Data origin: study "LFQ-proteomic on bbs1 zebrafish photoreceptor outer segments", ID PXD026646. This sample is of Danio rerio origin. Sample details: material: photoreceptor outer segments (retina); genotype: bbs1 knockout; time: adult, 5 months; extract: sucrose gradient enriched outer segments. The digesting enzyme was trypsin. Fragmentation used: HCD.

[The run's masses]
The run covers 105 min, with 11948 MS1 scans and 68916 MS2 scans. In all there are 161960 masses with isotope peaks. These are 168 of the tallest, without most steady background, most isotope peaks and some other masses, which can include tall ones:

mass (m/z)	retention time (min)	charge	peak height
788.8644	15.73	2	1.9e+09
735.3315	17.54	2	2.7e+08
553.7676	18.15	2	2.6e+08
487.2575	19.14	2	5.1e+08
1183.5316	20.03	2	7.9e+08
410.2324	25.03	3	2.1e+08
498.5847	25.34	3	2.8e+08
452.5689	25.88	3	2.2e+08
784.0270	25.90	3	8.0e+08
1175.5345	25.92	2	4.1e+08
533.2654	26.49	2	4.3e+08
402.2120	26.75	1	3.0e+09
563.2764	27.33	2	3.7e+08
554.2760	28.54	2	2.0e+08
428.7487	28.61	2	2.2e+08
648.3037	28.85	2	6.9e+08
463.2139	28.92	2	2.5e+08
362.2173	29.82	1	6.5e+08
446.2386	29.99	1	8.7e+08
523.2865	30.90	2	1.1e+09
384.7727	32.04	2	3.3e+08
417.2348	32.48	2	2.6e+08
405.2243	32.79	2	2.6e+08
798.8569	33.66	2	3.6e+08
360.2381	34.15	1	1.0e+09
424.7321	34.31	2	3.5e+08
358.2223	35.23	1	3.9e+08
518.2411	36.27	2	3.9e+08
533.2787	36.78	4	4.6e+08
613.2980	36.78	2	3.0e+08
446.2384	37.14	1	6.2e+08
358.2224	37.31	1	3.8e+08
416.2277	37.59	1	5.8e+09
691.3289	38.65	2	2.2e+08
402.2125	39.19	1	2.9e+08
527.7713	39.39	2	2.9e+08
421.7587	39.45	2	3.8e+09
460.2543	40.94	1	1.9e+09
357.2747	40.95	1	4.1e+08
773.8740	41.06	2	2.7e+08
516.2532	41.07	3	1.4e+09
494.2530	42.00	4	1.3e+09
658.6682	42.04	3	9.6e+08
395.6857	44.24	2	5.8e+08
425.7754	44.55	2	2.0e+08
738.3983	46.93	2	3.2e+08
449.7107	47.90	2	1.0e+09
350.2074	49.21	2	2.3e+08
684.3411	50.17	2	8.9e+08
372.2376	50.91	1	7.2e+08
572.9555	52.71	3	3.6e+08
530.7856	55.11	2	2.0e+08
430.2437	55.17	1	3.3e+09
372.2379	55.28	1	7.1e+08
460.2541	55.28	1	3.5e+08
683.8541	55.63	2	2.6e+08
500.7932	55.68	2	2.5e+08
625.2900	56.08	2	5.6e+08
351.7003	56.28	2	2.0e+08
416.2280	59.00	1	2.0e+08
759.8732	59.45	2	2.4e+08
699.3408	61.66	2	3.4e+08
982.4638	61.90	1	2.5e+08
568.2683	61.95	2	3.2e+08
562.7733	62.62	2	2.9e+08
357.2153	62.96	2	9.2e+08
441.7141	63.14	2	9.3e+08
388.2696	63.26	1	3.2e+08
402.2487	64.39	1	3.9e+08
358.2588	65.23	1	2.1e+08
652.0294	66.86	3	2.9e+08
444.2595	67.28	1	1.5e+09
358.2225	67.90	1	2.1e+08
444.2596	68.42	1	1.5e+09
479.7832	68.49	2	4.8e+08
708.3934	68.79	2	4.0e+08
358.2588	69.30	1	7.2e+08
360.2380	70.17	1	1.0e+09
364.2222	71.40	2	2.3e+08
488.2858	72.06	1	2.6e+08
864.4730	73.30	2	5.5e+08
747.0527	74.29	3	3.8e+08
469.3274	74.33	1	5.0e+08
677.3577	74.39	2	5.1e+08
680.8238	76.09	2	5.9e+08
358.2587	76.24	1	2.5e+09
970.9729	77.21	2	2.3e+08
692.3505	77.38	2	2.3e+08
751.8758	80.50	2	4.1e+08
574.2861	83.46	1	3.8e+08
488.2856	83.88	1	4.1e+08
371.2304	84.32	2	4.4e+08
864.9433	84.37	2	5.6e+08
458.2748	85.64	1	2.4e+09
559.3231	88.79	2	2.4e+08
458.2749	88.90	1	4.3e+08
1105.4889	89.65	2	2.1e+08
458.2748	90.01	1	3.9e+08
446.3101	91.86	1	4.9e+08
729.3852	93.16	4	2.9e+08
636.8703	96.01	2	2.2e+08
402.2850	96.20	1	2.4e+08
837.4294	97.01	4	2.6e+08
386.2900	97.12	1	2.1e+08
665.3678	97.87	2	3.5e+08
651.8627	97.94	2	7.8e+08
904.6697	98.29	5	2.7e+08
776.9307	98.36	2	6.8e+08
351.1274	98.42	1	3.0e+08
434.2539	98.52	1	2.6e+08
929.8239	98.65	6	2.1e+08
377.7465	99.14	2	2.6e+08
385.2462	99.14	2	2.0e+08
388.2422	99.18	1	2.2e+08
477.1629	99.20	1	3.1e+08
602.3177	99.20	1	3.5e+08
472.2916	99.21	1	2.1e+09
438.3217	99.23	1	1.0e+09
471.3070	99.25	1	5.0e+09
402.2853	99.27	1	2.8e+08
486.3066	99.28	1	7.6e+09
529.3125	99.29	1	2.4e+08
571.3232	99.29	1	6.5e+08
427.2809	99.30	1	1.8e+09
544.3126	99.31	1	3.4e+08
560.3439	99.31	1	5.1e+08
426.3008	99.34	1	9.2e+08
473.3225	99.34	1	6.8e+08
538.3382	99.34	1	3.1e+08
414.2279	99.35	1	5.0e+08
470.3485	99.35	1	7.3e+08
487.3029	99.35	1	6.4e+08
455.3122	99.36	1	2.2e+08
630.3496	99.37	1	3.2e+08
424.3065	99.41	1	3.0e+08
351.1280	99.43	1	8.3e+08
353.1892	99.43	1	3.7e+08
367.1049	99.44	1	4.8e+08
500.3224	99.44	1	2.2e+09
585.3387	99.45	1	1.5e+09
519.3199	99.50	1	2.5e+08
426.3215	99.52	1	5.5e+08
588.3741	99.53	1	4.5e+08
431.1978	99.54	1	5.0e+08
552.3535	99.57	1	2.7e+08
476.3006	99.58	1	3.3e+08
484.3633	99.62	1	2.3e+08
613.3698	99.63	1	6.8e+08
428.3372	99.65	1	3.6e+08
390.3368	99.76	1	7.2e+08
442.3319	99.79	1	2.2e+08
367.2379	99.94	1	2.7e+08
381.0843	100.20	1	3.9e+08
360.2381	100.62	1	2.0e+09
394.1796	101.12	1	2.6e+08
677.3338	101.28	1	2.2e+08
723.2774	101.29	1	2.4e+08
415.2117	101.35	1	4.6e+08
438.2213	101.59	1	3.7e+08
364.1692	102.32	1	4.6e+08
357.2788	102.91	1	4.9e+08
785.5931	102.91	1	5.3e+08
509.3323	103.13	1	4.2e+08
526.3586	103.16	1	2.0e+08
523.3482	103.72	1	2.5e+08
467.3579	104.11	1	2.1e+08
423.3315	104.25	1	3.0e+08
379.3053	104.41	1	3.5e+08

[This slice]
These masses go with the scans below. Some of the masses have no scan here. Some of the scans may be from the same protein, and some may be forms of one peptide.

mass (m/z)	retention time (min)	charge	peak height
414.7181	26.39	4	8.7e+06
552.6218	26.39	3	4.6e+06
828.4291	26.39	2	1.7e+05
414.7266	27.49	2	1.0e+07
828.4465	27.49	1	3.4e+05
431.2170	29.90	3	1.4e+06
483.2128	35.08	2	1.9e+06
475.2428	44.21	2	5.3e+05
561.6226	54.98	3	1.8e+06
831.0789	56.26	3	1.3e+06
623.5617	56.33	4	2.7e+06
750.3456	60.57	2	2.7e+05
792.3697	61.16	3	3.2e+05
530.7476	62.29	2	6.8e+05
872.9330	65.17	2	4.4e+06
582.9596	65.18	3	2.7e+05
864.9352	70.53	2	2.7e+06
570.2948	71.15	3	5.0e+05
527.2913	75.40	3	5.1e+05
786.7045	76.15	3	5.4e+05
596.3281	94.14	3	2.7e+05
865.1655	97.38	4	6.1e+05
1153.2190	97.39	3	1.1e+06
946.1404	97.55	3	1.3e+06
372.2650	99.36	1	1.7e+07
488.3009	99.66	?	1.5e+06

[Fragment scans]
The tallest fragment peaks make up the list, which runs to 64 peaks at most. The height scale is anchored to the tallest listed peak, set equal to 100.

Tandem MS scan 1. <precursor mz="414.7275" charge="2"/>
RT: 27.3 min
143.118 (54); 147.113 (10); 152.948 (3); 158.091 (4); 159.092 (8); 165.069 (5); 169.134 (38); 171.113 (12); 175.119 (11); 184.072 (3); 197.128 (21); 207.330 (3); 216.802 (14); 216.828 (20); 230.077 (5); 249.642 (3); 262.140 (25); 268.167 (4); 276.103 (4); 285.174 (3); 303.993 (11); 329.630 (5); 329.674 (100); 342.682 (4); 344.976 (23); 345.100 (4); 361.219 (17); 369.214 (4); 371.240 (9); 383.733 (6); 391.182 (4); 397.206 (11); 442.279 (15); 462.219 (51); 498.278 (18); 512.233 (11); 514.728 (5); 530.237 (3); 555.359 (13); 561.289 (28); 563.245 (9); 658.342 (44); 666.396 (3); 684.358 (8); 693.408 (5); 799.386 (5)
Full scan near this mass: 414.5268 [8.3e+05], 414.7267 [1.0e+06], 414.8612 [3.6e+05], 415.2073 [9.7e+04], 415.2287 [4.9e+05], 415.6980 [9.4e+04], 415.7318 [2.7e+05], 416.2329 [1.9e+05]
Peak annotations:
143.12,a2
147.11,y1
169.13,internal-PV-CO
171.11,b2
197.13,internal-PV
262.14,y2
268.17,b3
329.67,y6 2+
391.18,y3
397.21,internal-PVAE
462.22,y4
512.23,internal-PVAED
561.29,y5
658.34,y6
Rank 1: GIPVAEDK
How sure: 99%
Alternative assignments: none

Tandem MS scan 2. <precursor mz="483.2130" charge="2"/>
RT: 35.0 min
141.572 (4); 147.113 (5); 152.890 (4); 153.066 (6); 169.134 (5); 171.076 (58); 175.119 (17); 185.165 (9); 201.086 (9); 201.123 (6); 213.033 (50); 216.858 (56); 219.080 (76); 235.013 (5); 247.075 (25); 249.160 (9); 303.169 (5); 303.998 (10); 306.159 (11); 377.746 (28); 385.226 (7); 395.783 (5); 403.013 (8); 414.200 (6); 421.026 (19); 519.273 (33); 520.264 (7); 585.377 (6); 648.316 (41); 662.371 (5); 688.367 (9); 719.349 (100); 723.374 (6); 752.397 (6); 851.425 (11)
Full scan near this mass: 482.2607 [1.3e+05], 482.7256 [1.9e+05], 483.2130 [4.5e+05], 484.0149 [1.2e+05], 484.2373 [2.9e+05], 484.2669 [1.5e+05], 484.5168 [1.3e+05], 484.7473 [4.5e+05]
Peak annotations:
175.12,y1
201.09,internal-AE
219.08,a2
247.08,b2
306.16,y2
414.20,internal-AENV
519.27,y4
648.32,y5
719.35,y6
Rank 1: DMAENVMR
How sure: 98%
Alternative assignments: none

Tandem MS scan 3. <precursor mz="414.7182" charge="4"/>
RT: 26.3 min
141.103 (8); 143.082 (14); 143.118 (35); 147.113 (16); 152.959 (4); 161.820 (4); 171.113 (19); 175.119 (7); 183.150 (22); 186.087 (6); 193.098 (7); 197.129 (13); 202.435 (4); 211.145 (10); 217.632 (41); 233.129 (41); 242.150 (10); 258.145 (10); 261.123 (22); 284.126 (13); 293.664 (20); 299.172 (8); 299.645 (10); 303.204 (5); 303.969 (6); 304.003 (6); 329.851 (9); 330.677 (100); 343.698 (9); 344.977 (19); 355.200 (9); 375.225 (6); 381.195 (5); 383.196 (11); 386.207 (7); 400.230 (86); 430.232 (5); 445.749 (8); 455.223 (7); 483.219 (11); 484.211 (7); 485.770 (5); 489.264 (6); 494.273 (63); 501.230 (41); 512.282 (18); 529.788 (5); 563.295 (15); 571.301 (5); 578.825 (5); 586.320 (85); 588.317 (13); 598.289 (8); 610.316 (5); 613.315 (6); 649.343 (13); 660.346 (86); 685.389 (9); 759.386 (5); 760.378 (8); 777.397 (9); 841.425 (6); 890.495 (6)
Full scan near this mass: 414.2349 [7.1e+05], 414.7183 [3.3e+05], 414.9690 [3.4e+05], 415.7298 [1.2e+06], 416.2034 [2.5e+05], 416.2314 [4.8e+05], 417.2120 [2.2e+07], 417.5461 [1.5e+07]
Peak annotations:
143.12,a2
147.11,y1
171.11,b2
258.15,y2-H2O
284.13,internal-DPA
299.17,b3
329.85,y8 3+
375.23,y3
386.21,b4
445.75,y7 2+
483.22,b5-H2O
484.21,b5-NH3
494.27,y8 2+
501.23,b5
512.28,y4
529.79,y9 2+
598.29,b6
649.34,y5
759.39,y6-H2O
760.38,y6-NH3
777.40,y6
890.50,y7
Rank 1: LGQSDPAPLQHHVEK
How sure: 99%
Alternative assignments: none
Likely also present: AAVPDAVGK, charge 2, m/z 414.23; its peaks: b2 143.08, b3 242.15, y3 303.20, y5 489.26, y6 586.32, y7 685.39

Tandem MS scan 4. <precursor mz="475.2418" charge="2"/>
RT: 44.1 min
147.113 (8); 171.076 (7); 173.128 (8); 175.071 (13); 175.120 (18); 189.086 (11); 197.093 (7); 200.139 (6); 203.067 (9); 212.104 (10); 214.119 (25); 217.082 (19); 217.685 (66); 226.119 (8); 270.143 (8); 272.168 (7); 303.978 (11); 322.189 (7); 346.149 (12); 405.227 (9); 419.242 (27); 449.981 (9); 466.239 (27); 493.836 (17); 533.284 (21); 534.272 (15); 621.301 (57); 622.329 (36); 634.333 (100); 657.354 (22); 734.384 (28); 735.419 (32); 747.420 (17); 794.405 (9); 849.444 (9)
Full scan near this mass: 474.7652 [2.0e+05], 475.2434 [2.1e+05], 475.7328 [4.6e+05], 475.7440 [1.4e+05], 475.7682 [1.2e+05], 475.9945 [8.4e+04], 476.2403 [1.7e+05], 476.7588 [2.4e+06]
Peak annotations:
175.07,a2
175.12,y1
203.07,b2
405.23,y3
466.24,precursor-H2O 2+
533.28,y4
634.33,y5
747.42,y6
Rank 1: DSITQMVR
How sure: 98%
Alternative assignments: none

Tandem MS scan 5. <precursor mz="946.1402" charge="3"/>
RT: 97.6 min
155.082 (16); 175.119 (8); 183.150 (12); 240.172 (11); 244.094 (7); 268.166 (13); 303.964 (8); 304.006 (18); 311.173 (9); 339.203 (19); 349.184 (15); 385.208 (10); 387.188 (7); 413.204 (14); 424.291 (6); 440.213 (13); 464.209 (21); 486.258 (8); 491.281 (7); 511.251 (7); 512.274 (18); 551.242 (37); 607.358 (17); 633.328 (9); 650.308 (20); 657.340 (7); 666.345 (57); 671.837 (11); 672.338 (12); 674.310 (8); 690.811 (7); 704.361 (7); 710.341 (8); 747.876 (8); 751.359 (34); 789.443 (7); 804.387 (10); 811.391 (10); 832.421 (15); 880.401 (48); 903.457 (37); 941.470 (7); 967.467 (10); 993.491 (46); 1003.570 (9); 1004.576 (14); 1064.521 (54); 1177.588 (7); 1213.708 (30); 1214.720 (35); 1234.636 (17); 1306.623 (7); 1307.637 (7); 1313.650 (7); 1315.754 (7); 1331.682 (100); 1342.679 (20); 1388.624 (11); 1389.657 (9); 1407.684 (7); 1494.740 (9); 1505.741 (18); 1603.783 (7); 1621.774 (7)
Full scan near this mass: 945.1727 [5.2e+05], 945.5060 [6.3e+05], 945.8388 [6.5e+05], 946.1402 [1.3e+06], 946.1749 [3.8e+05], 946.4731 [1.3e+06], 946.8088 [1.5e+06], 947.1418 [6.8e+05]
Peak annotations:
155.08,internal-PG
175.12,y1
244.09,internal-NE
268.17,internal-APV
311.17,internal-PVN
339.20,internal-PGIA
349.18,y3
387.19,internal-SGEL
440.21,internal-PVNE
464.21,y4
486.26,b5
551.24,y5
633.33,b6
650.31,y6
657.34,y13-H2O 2+
666.35,y13 2+
704.36,b7
747.88,y14 2+
751.36,y7
832.42,b8
880.40,y8
903.46,b9
993.49,y9
1064.52,y10
1234.64,y12
1331.68,y13
1342.68,b13
1494.74,y14
1505.74,b14
Rank 1: VSGELFAQAPVNEYPGIALETVSDSSR
How sure: 99%
Alternative assignments: none

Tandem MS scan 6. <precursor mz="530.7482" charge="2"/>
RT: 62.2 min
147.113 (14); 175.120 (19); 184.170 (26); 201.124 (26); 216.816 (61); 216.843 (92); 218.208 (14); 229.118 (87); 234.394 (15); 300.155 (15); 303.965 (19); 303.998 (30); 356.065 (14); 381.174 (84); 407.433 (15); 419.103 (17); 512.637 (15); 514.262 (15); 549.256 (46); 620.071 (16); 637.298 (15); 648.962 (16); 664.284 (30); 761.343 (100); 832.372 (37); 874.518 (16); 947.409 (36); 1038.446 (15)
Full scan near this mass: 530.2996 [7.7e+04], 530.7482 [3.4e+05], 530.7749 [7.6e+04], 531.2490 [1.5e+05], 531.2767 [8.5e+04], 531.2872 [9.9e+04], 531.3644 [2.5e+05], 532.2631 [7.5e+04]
Peak annotations:
175.12,y1
201.12,a2
229.12,b2
300.16,b3
381.17,y6 2+
549.26,y4
664.28,y5
761.34,y6
832.37,y7
947.41,y8
Rank 1: LDAPDWMGR
How sure: 99%
Alternative assignments: none

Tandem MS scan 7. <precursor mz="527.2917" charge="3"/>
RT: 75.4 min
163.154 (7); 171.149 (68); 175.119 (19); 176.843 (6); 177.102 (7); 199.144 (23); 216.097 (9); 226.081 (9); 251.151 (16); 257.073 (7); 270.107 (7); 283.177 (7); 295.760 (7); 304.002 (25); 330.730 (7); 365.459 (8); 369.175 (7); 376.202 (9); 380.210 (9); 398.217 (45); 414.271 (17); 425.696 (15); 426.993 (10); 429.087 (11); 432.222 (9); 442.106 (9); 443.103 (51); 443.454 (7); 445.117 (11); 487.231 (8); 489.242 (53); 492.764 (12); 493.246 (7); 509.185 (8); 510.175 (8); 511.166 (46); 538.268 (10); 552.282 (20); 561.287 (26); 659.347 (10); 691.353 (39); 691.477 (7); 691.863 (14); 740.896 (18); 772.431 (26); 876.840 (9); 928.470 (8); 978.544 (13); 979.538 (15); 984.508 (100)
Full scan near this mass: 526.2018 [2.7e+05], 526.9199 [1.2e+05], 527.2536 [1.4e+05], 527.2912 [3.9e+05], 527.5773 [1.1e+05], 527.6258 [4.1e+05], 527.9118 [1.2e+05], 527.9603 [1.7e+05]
Peak annotations:
171.15,a2
175.12,y1
199.14,b2
251.15,internal-LH
398.22,internal-FLH
432.22,y4
489.24,y5
492.76,y10 2+
552.28,y11-H2O 2+
561.29,y11 2+
659.35,y7
691.35,y13 2+
740.90,y14 2+
772.43,y8
978.54,b9
984.51,y10
Rank 1: VVFLHPDLGIGGAER
How sure: 99%
Alternative assignments: none

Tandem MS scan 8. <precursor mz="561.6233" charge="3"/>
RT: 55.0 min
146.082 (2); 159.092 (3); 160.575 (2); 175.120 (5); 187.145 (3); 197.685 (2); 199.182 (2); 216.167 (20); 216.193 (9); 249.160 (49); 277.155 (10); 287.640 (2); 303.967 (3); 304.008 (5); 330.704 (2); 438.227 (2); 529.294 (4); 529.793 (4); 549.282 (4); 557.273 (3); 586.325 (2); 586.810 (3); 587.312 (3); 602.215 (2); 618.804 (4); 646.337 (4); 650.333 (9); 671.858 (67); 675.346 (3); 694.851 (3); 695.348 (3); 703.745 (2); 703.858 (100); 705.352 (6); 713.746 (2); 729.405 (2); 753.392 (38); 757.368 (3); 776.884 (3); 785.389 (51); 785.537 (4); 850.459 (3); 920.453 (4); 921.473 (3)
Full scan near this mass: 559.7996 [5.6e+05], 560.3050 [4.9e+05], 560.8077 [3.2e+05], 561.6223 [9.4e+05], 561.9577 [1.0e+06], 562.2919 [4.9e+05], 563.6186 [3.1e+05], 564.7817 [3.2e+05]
Peak annotations:
175.12,y1
249.16,a2
277.16,b2
549.28,y4
618.80,y10 2+
650.33,y5
671.86,y12-CH4SO 2+
675.35,y11 2+
694.85,y12-H2O 2+
695.35,y12-NH3 2+
703.86,y12 2+
753.39,y13-CH4SO 2+
776.88,y13-NH3 2+
785.39,y13 2+
920.45,b8
Rank 1: IYGIDRDSITQM(ox)VR
How sure: 99%
Alternative assignments: none

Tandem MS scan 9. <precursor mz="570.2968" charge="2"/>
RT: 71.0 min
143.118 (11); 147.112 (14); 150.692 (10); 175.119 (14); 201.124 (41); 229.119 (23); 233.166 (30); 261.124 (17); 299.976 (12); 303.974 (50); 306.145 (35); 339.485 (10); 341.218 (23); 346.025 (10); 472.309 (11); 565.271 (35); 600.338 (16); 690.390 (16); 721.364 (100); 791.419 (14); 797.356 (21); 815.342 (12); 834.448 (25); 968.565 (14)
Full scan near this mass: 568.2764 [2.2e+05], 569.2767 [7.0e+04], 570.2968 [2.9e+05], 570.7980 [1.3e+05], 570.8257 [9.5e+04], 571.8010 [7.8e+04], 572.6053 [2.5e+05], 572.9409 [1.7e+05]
Peak annotations:
175.12,y1
306.15,b3
565.27,y5
721.36,y7
834.45,y8
Rank 1: SAFIGVGFADR
How sure: 85%
Alternative assignments: none

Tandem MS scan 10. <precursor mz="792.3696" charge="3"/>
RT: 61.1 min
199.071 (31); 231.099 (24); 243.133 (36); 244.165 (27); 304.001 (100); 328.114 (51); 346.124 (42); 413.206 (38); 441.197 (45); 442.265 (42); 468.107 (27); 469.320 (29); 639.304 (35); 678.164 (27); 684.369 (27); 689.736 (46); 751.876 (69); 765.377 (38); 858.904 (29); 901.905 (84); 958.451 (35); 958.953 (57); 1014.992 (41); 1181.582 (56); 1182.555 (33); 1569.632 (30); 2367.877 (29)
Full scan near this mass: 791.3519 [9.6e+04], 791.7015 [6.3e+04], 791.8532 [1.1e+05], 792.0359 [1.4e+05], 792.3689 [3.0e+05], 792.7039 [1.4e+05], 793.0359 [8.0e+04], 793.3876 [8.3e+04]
Peak annotations:
199.07,b2-H2O
243.13,internal-EL
244.17,y2
328.11,b3-H2O
346.12,b3
441.20,b4-H2O
442.27,y4
765.38,y7
901.91,y16 2+
958.45,y17 2+
958.95,y17 2+ M+1
1014.99,y18 2+
1181.58,y11
Rank 1: ESELLSM(ox)C(cam)QVDSTLEGHPTPK as its M+1 isotope
How sure: 90%
Alternative assignments: none

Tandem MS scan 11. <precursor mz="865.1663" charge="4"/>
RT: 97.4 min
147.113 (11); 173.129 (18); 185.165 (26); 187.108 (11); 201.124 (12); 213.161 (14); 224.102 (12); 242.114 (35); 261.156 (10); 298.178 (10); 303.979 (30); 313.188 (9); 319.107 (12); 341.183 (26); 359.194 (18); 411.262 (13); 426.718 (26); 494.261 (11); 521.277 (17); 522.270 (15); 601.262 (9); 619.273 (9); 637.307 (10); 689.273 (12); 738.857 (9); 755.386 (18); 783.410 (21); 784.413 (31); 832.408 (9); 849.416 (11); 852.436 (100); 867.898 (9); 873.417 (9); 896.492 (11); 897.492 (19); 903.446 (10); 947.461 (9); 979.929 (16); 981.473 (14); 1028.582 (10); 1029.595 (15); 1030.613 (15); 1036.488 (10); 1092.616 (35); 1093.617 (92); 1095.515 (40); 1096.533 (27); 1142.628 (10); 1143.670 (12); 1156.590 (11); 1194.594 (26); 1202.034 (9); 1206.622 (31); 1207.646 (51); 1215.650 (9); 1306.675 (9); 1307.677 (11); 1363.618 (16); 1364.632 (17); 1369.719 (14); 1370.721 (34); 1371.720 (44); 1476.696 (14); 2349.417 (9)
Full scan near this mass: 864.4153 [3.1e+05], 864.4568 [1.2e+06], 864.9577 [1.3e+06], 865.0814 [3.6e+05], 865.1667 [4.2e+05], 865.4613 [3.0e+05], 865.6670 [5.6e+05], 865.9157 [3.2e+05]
Peak annotations:
185.17,a2
213.16,b2
319.11,internal-C(cam)SA
426.72,y7 2+
738.86,b13 2+
755.39,y6
852.44,y7
981.47,y8
1095.52,y9
1096.53,y21-NH3 2+
1194.59,y10
1307.68,y11
1363.62,b12
1364.63,b12 M+1
1476.70,b13
Rank 1: VITVEDHYYEGGLGEAVC(cam)SAIVNEPGFTFQR
How sure: 90%
Alternative assignments: none
Likely also present: ASTVYNPVIYVLM(ox)NK, charge 2, m/z 864.46; its peaks: y1 147.11, y2 261.16, b4 359.19, y4 521.28, y6 783.41, y7 896.49, y9 1092.62, y11 1369.72

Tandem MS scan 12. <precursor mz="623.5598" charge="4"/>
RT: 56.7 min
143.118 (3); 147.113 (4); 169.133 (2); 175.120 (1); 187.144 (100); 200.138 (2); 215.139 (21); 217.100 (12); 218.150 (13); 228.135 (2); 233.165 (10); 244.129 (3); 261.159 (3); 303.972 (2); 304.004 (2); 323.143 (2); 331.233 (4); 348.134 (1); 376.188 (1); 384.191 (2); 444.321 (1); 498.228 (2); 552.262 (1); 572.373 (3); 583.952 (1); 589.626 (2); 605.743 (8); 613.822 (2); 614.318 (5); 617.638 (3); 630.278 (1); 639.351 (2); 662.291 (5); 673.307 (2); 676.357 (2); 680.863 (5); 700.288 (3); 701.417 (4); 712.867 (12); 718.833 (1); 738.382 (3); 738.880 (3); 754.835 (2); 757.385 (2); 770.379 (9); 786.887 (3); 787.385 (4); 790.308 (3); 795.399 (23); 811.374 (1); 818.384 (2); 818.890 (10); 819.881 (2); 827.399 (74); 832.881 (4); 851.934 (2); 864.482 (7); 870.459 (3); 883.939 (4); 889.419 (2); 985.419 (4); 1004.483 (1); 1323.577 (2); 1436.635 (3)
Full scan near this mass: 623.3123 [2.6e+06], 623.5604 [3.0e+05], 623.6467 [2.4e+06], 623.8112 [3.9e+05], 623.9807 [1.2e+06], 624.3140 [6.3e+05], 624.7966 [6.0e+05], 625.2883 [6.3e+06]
Peak annotations:
147.11,y1
200.14,y2-H2O
218.15,y2
639.35,y6
673.31,y12 2+
754.84,y13 2+
757.39,b7
786.89,b14-H2O 2+
787.39,b14-NH3 2+
811.37,y14 2+
870.46,b8
Rank 1: TTRPETAIIYNSNEDFHVGQAK
How sure: 90%
Alternative assignments: none
Likely also present: TLNDM(ox)RQEYEQLIAK, charge 3, m/z 623.31; its peaks: b2 215.14, y3 331.23, y5 572.37, y6 701.42, y7 864.48

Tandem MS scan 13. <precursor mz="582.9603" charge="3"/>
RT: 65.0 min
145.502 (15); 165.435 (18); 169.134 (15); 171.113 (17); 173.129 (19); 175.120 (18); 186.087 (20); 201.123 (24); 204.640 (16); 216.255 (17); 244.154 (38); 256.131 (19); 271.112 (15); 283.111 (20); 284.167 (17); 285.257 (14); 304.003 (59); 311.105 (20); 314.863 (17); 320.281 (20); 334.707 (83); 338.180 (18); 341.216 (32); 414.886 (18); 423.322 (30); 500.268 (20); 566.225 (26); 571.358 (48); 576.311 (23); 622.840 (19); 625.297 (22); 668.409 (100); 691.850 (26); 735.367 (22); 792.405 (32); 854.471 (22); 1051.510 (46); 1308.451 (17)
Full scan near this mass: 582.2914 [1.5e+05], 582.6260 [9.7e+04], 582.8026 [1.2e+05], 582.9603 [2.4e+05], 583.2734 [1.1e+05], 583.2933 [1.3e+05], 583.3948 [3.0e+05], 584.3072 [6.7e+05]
Peak annotations:
175.12,y1
256.13,internal-PAS
283.11,a2
311.11,b2
334.71,y6 2+
566.23,b5
571.36,y5
668.41,y6
854.47,y8
Rank 1: M(ox)YPASPVEDAPPVSLR as its M+2 isotope
How sure: 90%
Alternative assignments: none

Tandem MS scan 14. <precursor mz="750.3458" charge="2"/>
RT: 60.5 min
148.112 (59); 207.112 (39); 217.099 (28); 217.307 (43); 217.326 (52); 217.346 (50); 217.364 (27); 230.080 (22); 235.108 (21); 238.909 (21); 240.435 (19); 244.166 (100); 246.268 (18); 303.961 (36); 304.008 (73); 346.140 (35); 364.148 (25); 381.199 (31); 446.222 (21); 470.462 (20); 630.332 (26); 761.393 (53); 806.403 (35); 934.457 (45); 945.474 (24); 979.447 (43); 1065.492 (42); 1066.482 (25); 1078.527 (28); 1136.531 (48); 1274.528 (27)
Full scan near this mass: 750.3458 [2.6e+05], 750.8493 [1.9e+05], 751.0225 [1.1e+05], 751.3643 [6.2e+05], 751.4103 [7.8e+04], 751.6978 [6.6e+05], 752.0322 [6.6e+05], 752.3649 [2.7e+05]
Peak annotations:
207.11,a2
217.10,b2-H2O
235.11,b2
244.17,y2
346.14,b3-H2O
364.15,b3
446.22,y4
806.40,y7
934.46,y8
1065.49,y9
1136.53,y10
Rank 1: FSEAMQNFVSDPK
How sure: 99%
Alternative assignments: none

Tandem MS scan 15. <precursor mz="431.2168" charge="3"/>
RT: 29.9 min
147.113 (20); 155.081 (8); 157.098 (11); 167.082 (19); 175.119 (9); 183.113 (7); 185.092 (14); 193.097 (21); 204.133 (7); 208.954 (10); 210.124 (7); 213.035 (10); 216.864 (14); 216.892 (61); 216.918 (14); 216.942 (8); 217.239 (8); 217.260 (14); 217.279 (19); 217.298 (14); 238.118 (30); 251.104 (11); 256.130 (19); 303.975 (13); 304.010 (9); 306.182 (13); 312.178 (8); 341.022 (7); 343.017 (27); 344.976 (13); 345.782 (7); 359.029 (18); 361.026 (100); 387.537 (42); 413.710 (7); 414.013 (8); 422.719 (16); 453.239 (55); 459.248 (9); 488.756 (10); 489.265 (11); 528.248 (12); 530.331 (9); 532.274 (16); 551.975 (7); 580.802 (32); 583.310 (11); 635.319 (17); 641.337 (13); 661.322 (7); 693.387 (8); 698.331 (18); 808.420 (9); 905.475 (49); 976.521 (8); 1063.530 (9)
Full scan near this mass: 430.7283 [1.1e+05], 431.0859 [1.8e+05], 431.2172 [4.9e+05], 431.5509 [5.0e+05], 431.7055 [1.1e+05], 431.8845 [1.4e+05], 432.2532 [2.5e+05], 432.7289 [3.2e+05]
Peak annotations:
147.11,y1
238.12,internal-PSA-H2O
256.13,internal-PSA
387.54,y11 3+
453.24,y8 2+
488.76,y9 2+
532.27,y10 2+
580.80,y11 2+
808.42,y7
905.48,y8
1063.53,y10
Rank 1: MPSAPSYKPGEK
How sure: 99%
Alternative assignments: none

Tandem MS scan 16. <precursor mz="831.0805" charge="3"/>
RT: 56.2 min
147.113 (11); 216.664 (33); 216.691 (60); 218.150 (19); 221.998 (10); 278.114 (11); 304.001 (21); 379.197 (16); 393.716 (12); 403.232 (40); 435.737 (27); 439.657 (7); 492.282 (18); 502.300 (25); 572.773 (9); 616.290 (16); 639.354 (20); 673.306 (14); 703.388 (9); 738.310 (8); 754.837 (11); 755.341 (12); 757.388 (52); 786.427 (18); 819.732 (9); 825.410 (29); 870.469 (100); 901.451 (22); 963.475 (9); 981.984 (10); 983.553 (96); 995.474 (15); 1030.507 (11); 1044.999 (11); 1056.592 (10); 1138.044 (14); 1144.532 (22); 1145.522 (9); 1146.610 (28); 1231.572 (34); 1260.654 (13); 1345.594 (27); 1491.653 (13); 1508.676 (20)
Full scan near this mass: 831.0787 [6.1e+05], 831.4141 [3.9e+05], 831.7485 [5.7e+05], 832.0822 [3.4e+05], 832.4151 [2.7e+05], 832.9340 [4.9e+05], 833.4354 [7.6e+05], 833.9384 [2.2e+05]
Same neutral mass as scan 12, in a different charge state and at about the same time. Shared peaks include scan 12's b7, b8, y1, y2, y6, y12 2+ and y13 2+.
Peak annotations:
147.11,y1
218.15,y2
278.11,internal-YN
379.20,b7 2+
393.72,y7 2+
403.23,y4
435.74,b8 2+
492.28,b9 2+
502.30,y5
572.77,y10 2+
616.29,y11 2+
639.35,y6
673.31,y12 2+
754.84,y13 2+
755.34,y13 2+ M+1
757.39,b7
786.43,y7
825.41,precursor-NH3 3+
870.47,b8
901.45,y8
983.55,b9
995.47,b17 2+
1030.51,y9
1045.00,b18 2+
1144.53,y10
1146.61,b10
1231.57,y11
1260.65,b11
1345.59,y12
1491.65,y13-NH3
1508.68,y13
Rank 1: TTRPETAIIYNSNEDFHVGQAK
How sure: 99%
Alternative assignments: none

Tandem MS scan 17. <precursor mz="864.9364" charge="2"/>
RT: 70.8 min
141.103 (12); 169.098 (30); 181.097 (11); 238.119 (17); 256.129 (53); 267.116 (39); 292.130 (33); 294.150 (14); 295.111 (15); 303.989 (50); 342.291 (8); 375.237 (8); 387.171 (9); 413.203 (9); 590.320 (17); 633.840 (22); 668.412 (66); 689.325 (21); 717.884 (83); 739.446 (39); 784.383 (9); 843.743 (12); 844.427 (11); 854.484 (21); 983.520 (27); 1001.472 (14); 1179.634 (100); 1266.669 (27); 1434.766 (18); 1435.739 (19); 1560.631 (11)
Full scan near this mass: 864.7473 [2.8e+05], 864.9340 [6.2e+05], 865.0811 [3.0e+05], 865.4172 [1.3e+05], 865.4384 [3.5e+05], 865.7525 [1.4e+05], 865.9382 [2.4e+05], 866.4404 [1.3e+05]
Peak annotations:
141.10,internal-PA-CO
169.10,internal-PA
238.12,internal-PAS-H2O
256.13,internal-PAS
267.12,a2
295.11,b2
375.24,y3
413.20,internal-SPVE
590.32,y11 2+
633.84,y12 2+
668.41,y6
717.88,y14 2+
739.45,y7
854.48,y8
983.52,y9
1179.63,y11
1266.67,y12
1434.77,y14
Rank 1: MYPASPVEDAPPVSLR
How sure: 99%
Alternative assignments: none

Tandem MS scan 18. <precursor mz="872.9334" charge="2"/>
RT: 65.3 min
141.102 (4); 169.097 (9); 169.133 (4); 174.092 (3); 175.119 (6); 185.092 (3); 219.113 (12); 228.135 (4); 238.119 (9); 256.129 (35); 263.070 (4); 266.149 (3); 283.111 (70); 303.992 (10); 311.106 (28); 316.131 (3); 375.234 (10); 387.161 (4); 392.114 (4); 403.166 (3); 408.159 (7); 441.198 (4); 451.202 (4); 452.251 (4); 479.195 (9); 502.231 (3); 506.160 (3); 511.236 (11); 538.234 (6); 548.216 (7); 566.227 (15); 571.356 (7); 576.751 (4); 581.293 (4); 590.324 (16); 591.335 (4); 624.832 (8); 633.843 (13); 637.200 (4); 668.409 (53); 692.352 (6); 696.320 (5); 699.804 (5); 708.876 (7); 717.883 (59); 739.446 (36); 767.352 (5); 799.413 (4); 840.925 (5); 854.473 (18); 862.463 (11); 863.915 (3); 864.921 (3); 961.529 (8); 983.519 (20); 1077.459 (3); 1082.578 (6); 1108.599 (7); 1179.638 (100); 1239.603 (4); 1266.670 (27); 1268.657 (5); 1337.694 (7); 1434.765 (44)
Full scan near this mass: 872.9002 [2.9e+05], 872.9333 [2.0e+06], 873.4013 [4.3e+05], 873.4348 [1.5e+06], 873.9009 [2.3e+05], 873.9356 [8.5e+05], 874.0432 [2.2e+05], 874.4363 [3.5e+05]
Compared with scan 17, this peptide measures about 15.99 Da heavier. The peaks in common include scan 17's y8, y9, y11, y11 2+, y12, y12 2+, y14 and y14 2+. Shifted by that mass: scan 17's b2 to 311.11.
Peak annotations:
141.10,internal-PA-CO
169.10,internal-PA
175.12,y1
185.09,internal-SP
238.12,internal-PAS-H2O
256.13,internal-PAS
266.15,internal-APP
283.11,a2
311.11,b2
375.23,y3
408.16,b3
441.20,internal-PVED
451.20,a4
452.25,internal-PASPV
479.20,b4
502.23,b5-CH4SO
538.23,a5
548.22,b5-H2O
566.23,b5
571.36,y5
581.29,internal-PASPVE
590.32,y11 2+
624.83,y12-H2O 2+
633.84,y12 2+
668.41,y6
708.88,y14-H2O 2+
717.88,y14 2+
739.45,y7
799.41,y15 2+
854.47,y8
983.52,y9
1077.46,b10
1082.58,y10
1179.64,y11
1266.67,y12
1337.69,y13
1434.77,y14
Rank 1: M(ox)YPASPVEDAPPVSLR
How sure: 99%
Alternative assignments: none
Likely also present: M(ox)DENMFVAVTSTNAAK, charge 2, m/z 872.90; its peaks: b2 263.07, b3 392.11, y7 692.35, y9 862.46, y10 961.53, y11 1108.60

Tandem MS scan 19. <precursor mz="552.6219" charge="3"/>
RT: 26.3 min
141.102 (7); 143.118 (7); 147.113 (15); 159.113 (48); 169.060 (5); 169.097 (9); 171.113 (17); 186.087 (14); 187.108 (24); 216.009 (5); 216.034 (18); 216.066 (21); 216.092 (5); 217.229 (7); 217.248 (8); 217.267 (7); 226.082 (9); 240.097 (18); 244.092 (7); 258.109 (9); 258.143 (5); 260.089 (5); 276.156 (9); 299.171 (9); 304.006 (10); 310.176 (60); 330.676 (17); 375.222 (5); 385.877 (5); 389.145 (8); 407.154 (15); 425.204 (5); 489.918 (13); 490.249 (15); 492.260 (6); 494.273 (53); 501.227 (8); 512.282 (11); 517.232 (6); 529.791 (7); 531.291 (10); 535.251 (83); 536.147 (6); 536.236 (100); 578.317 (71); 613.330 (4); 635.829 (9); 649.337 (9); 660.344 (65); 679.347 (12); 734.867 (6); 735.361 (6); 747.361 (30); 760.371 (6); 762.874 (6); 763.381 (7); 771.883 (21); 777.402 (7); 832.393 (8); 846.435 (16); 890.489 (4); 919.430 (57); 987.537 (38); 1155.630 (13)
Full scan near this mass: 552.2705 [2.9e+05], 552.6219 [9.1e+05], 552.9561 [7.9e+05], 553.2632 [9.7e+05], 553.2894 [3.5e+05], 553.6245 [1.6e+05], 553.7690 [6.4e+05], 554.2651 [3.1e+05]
The same neutral mass as scan 3, at another charge and at about the same time. Shared peaks include that scan's y1, y3, y4, y5, y6, y7, y8 2+ and y9 2+.
Peak annotations:
143.12,a2
147.11,y1
171.11,b2
258.14,y2-H2O
276.16,y2
299.17,b3
375.22,y3
494.27,y8 2+
501.23,b5
512.28,y4
529.79,y9 2+
578.32,y10 2+
635.83,y11 2+
649.34,y5
679.35,y12 2+
734.87,y13-NH3 2+
760.37,y6-NH3
762.87,y14-H2O 2+
763.38,y14-NH3 2+
771.88,y14 2+
777.40,y6
890.49,y7
987.54,y8
1155.63,y10
Rank 1: LGQSDPAPLQHHVEK
How sure: 99%
Alternative assignments: none

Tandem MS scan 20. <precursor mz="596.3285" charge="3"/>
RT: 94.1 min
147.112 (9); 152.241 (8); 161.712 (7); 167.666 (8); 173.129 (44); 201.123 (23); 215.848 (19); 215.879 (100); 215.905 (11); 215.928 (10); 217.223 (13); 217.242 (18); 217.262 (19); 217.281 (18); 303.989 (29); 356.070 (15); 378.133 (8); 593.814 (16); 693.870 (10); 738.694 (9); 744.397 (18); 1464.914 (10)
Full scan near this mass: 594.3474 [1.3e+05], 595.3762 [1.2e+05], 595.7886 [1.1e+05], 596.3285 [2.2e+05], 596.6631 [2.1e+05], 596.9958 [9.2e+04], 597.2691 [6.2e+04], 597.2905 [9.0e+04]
Peak annotations:
173.13,a2
201.12,b2
593.81,y10 2+
693.87,y12 2+
744.40,y13 2+
Rank 1: SLVTSLGLEDHVTFLR
How sure: 90%
Alternative assignments: none

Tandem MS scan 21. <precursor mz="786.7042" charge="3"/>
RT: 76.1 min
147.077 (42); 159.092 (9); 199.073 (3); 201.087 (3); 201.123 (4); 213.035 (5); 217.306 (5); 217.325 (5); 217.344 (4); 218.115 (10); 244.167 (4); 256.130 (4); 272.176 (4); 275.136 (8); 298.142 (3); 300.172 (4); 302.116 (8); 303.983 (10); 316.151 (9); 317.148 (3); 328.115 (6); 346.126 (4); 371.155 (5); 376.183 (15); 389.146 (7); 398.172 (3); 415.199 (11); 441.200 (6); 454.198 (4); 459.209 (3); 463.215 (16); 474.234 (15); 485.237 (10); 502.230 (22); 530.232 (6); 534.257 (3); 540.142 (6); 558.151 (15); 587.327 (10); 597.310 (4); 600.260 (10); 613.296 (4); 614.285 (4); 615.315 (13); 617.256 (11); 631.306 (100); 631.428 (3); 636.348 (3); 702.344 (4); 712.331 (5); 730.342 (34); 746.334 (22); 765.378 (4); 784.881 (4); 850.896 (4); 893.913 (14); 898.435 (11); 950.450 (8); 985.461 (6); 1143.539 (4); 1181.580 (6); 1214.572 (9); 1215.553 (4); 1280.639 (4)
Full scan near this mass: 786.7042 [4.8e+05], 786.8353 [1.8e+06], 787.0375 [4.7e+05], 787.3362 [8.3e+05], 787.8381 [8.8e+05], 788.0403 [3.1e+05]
Peak annotations:
199.07,b2-H2O
244.17,y2
328.12,b3-H2O
346.13,b3
441.20,b4-H2O
459.21,b4
636.35,y6
765.38,y7
784.88,y14 2+
893.91,y16 2+
950.45,y17 2+
1181.58,y11
1280.64,y12
Rank 1: ESELLSMC(cam)QVDSTLEGHPTPK
How sure: 90%
Alternative assignments: none

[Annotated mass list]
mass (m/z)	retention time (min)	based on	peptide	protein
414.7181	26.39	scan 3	LGQSDPAPLQHHVEK	tkta
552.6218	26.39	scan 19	LGQSDPAPLQHHVEK	tkta
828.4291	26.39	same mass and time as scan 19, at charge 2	LGQSDPAPLQHHVEK	tkta
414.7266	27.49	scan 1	GIPVAEDK	tkta
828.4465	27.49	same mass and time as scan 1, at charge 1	GIPVAEDK	tkta
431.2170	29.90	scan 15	MPSAPSYKPGEK	tkta
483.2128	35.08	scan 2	DMAENVMR	tkta
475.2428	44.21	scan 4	DSITQMVR	tkta
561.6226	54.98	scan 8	IYGIDRDSITQM(ox)VR	tkta
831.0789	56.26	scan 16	TTRPETAIIYNSNEDFHVGQAK	tkta
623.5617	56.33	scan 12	TTRPETAIIYNSNEDFHVGQAK	tkta
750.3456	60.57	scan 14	FSEAMQNFVSDPK	alg2
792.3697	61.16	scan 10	ESELLSM(ox)C(cam)QVDSTLEGHPTPK as its M+1 isotope	tkta
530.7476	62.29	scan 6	LDAPDWMGR	necap1
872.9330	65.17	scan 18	M(ox)YPASPVEDAPPVSLR	tkta
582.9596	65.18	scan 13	M(ox)YPASPVEDAPPVSLR as its M+2 isotope	tkta
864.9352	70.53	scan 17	MYPASPVEDAPPVSLR	tkta
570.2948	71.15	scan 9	SAFIGVGFADR	necap1
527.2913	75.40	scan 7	VVFLHPDLGIGGAER	alg2
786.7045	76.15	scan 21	ESELLSMC(cam)QVDSTLEGHPTPK	tkta
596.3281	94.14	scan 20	SLVTSLGLEDHVTFLR	alg2
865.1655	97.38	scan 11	VITVEDHYYEGGLGEAVC(cam)SAIVNEPGFTFQR	tkta
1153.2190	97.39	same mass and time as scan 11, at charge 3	VITVEDHYYEGGLGEAVC(cam)SAIVNEPGFTFQR	tkta
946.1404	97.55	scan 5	VSGELFAQAPVNEYPGIALETVSDSSR	necap1
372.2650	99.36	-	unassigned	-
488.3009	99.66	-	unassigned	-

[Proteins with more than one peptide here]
- Scans 1, 2, 3, 4, 8, 10, 11, 12, 13, 15, 16, 17, 18, 19 and 21: 10 peptides of Transketolase (tkta, E7F8S4). These scans cover residues 94-114, 187-201, 247-254, 265-272, 285-300, 304-315, 473-494, 557-587 and 605-618 of its 628 residues.
- Scans 5, 6 and 9: 3 peptides of Adaptin ear-binding coat-associated protein 1 (necap1, Q6PC36). These scans cover residues 38-46, 64-90 and 103-113 of its 261 residues.
- Scans 7, 14 and 20: 3 peptides of Alpha-1,3/1,6-mannosyltransferase ALG2 (alg2, F1QPS1). These scans cover residues 57-71, 325-340 and 408-420 of its 455 residues.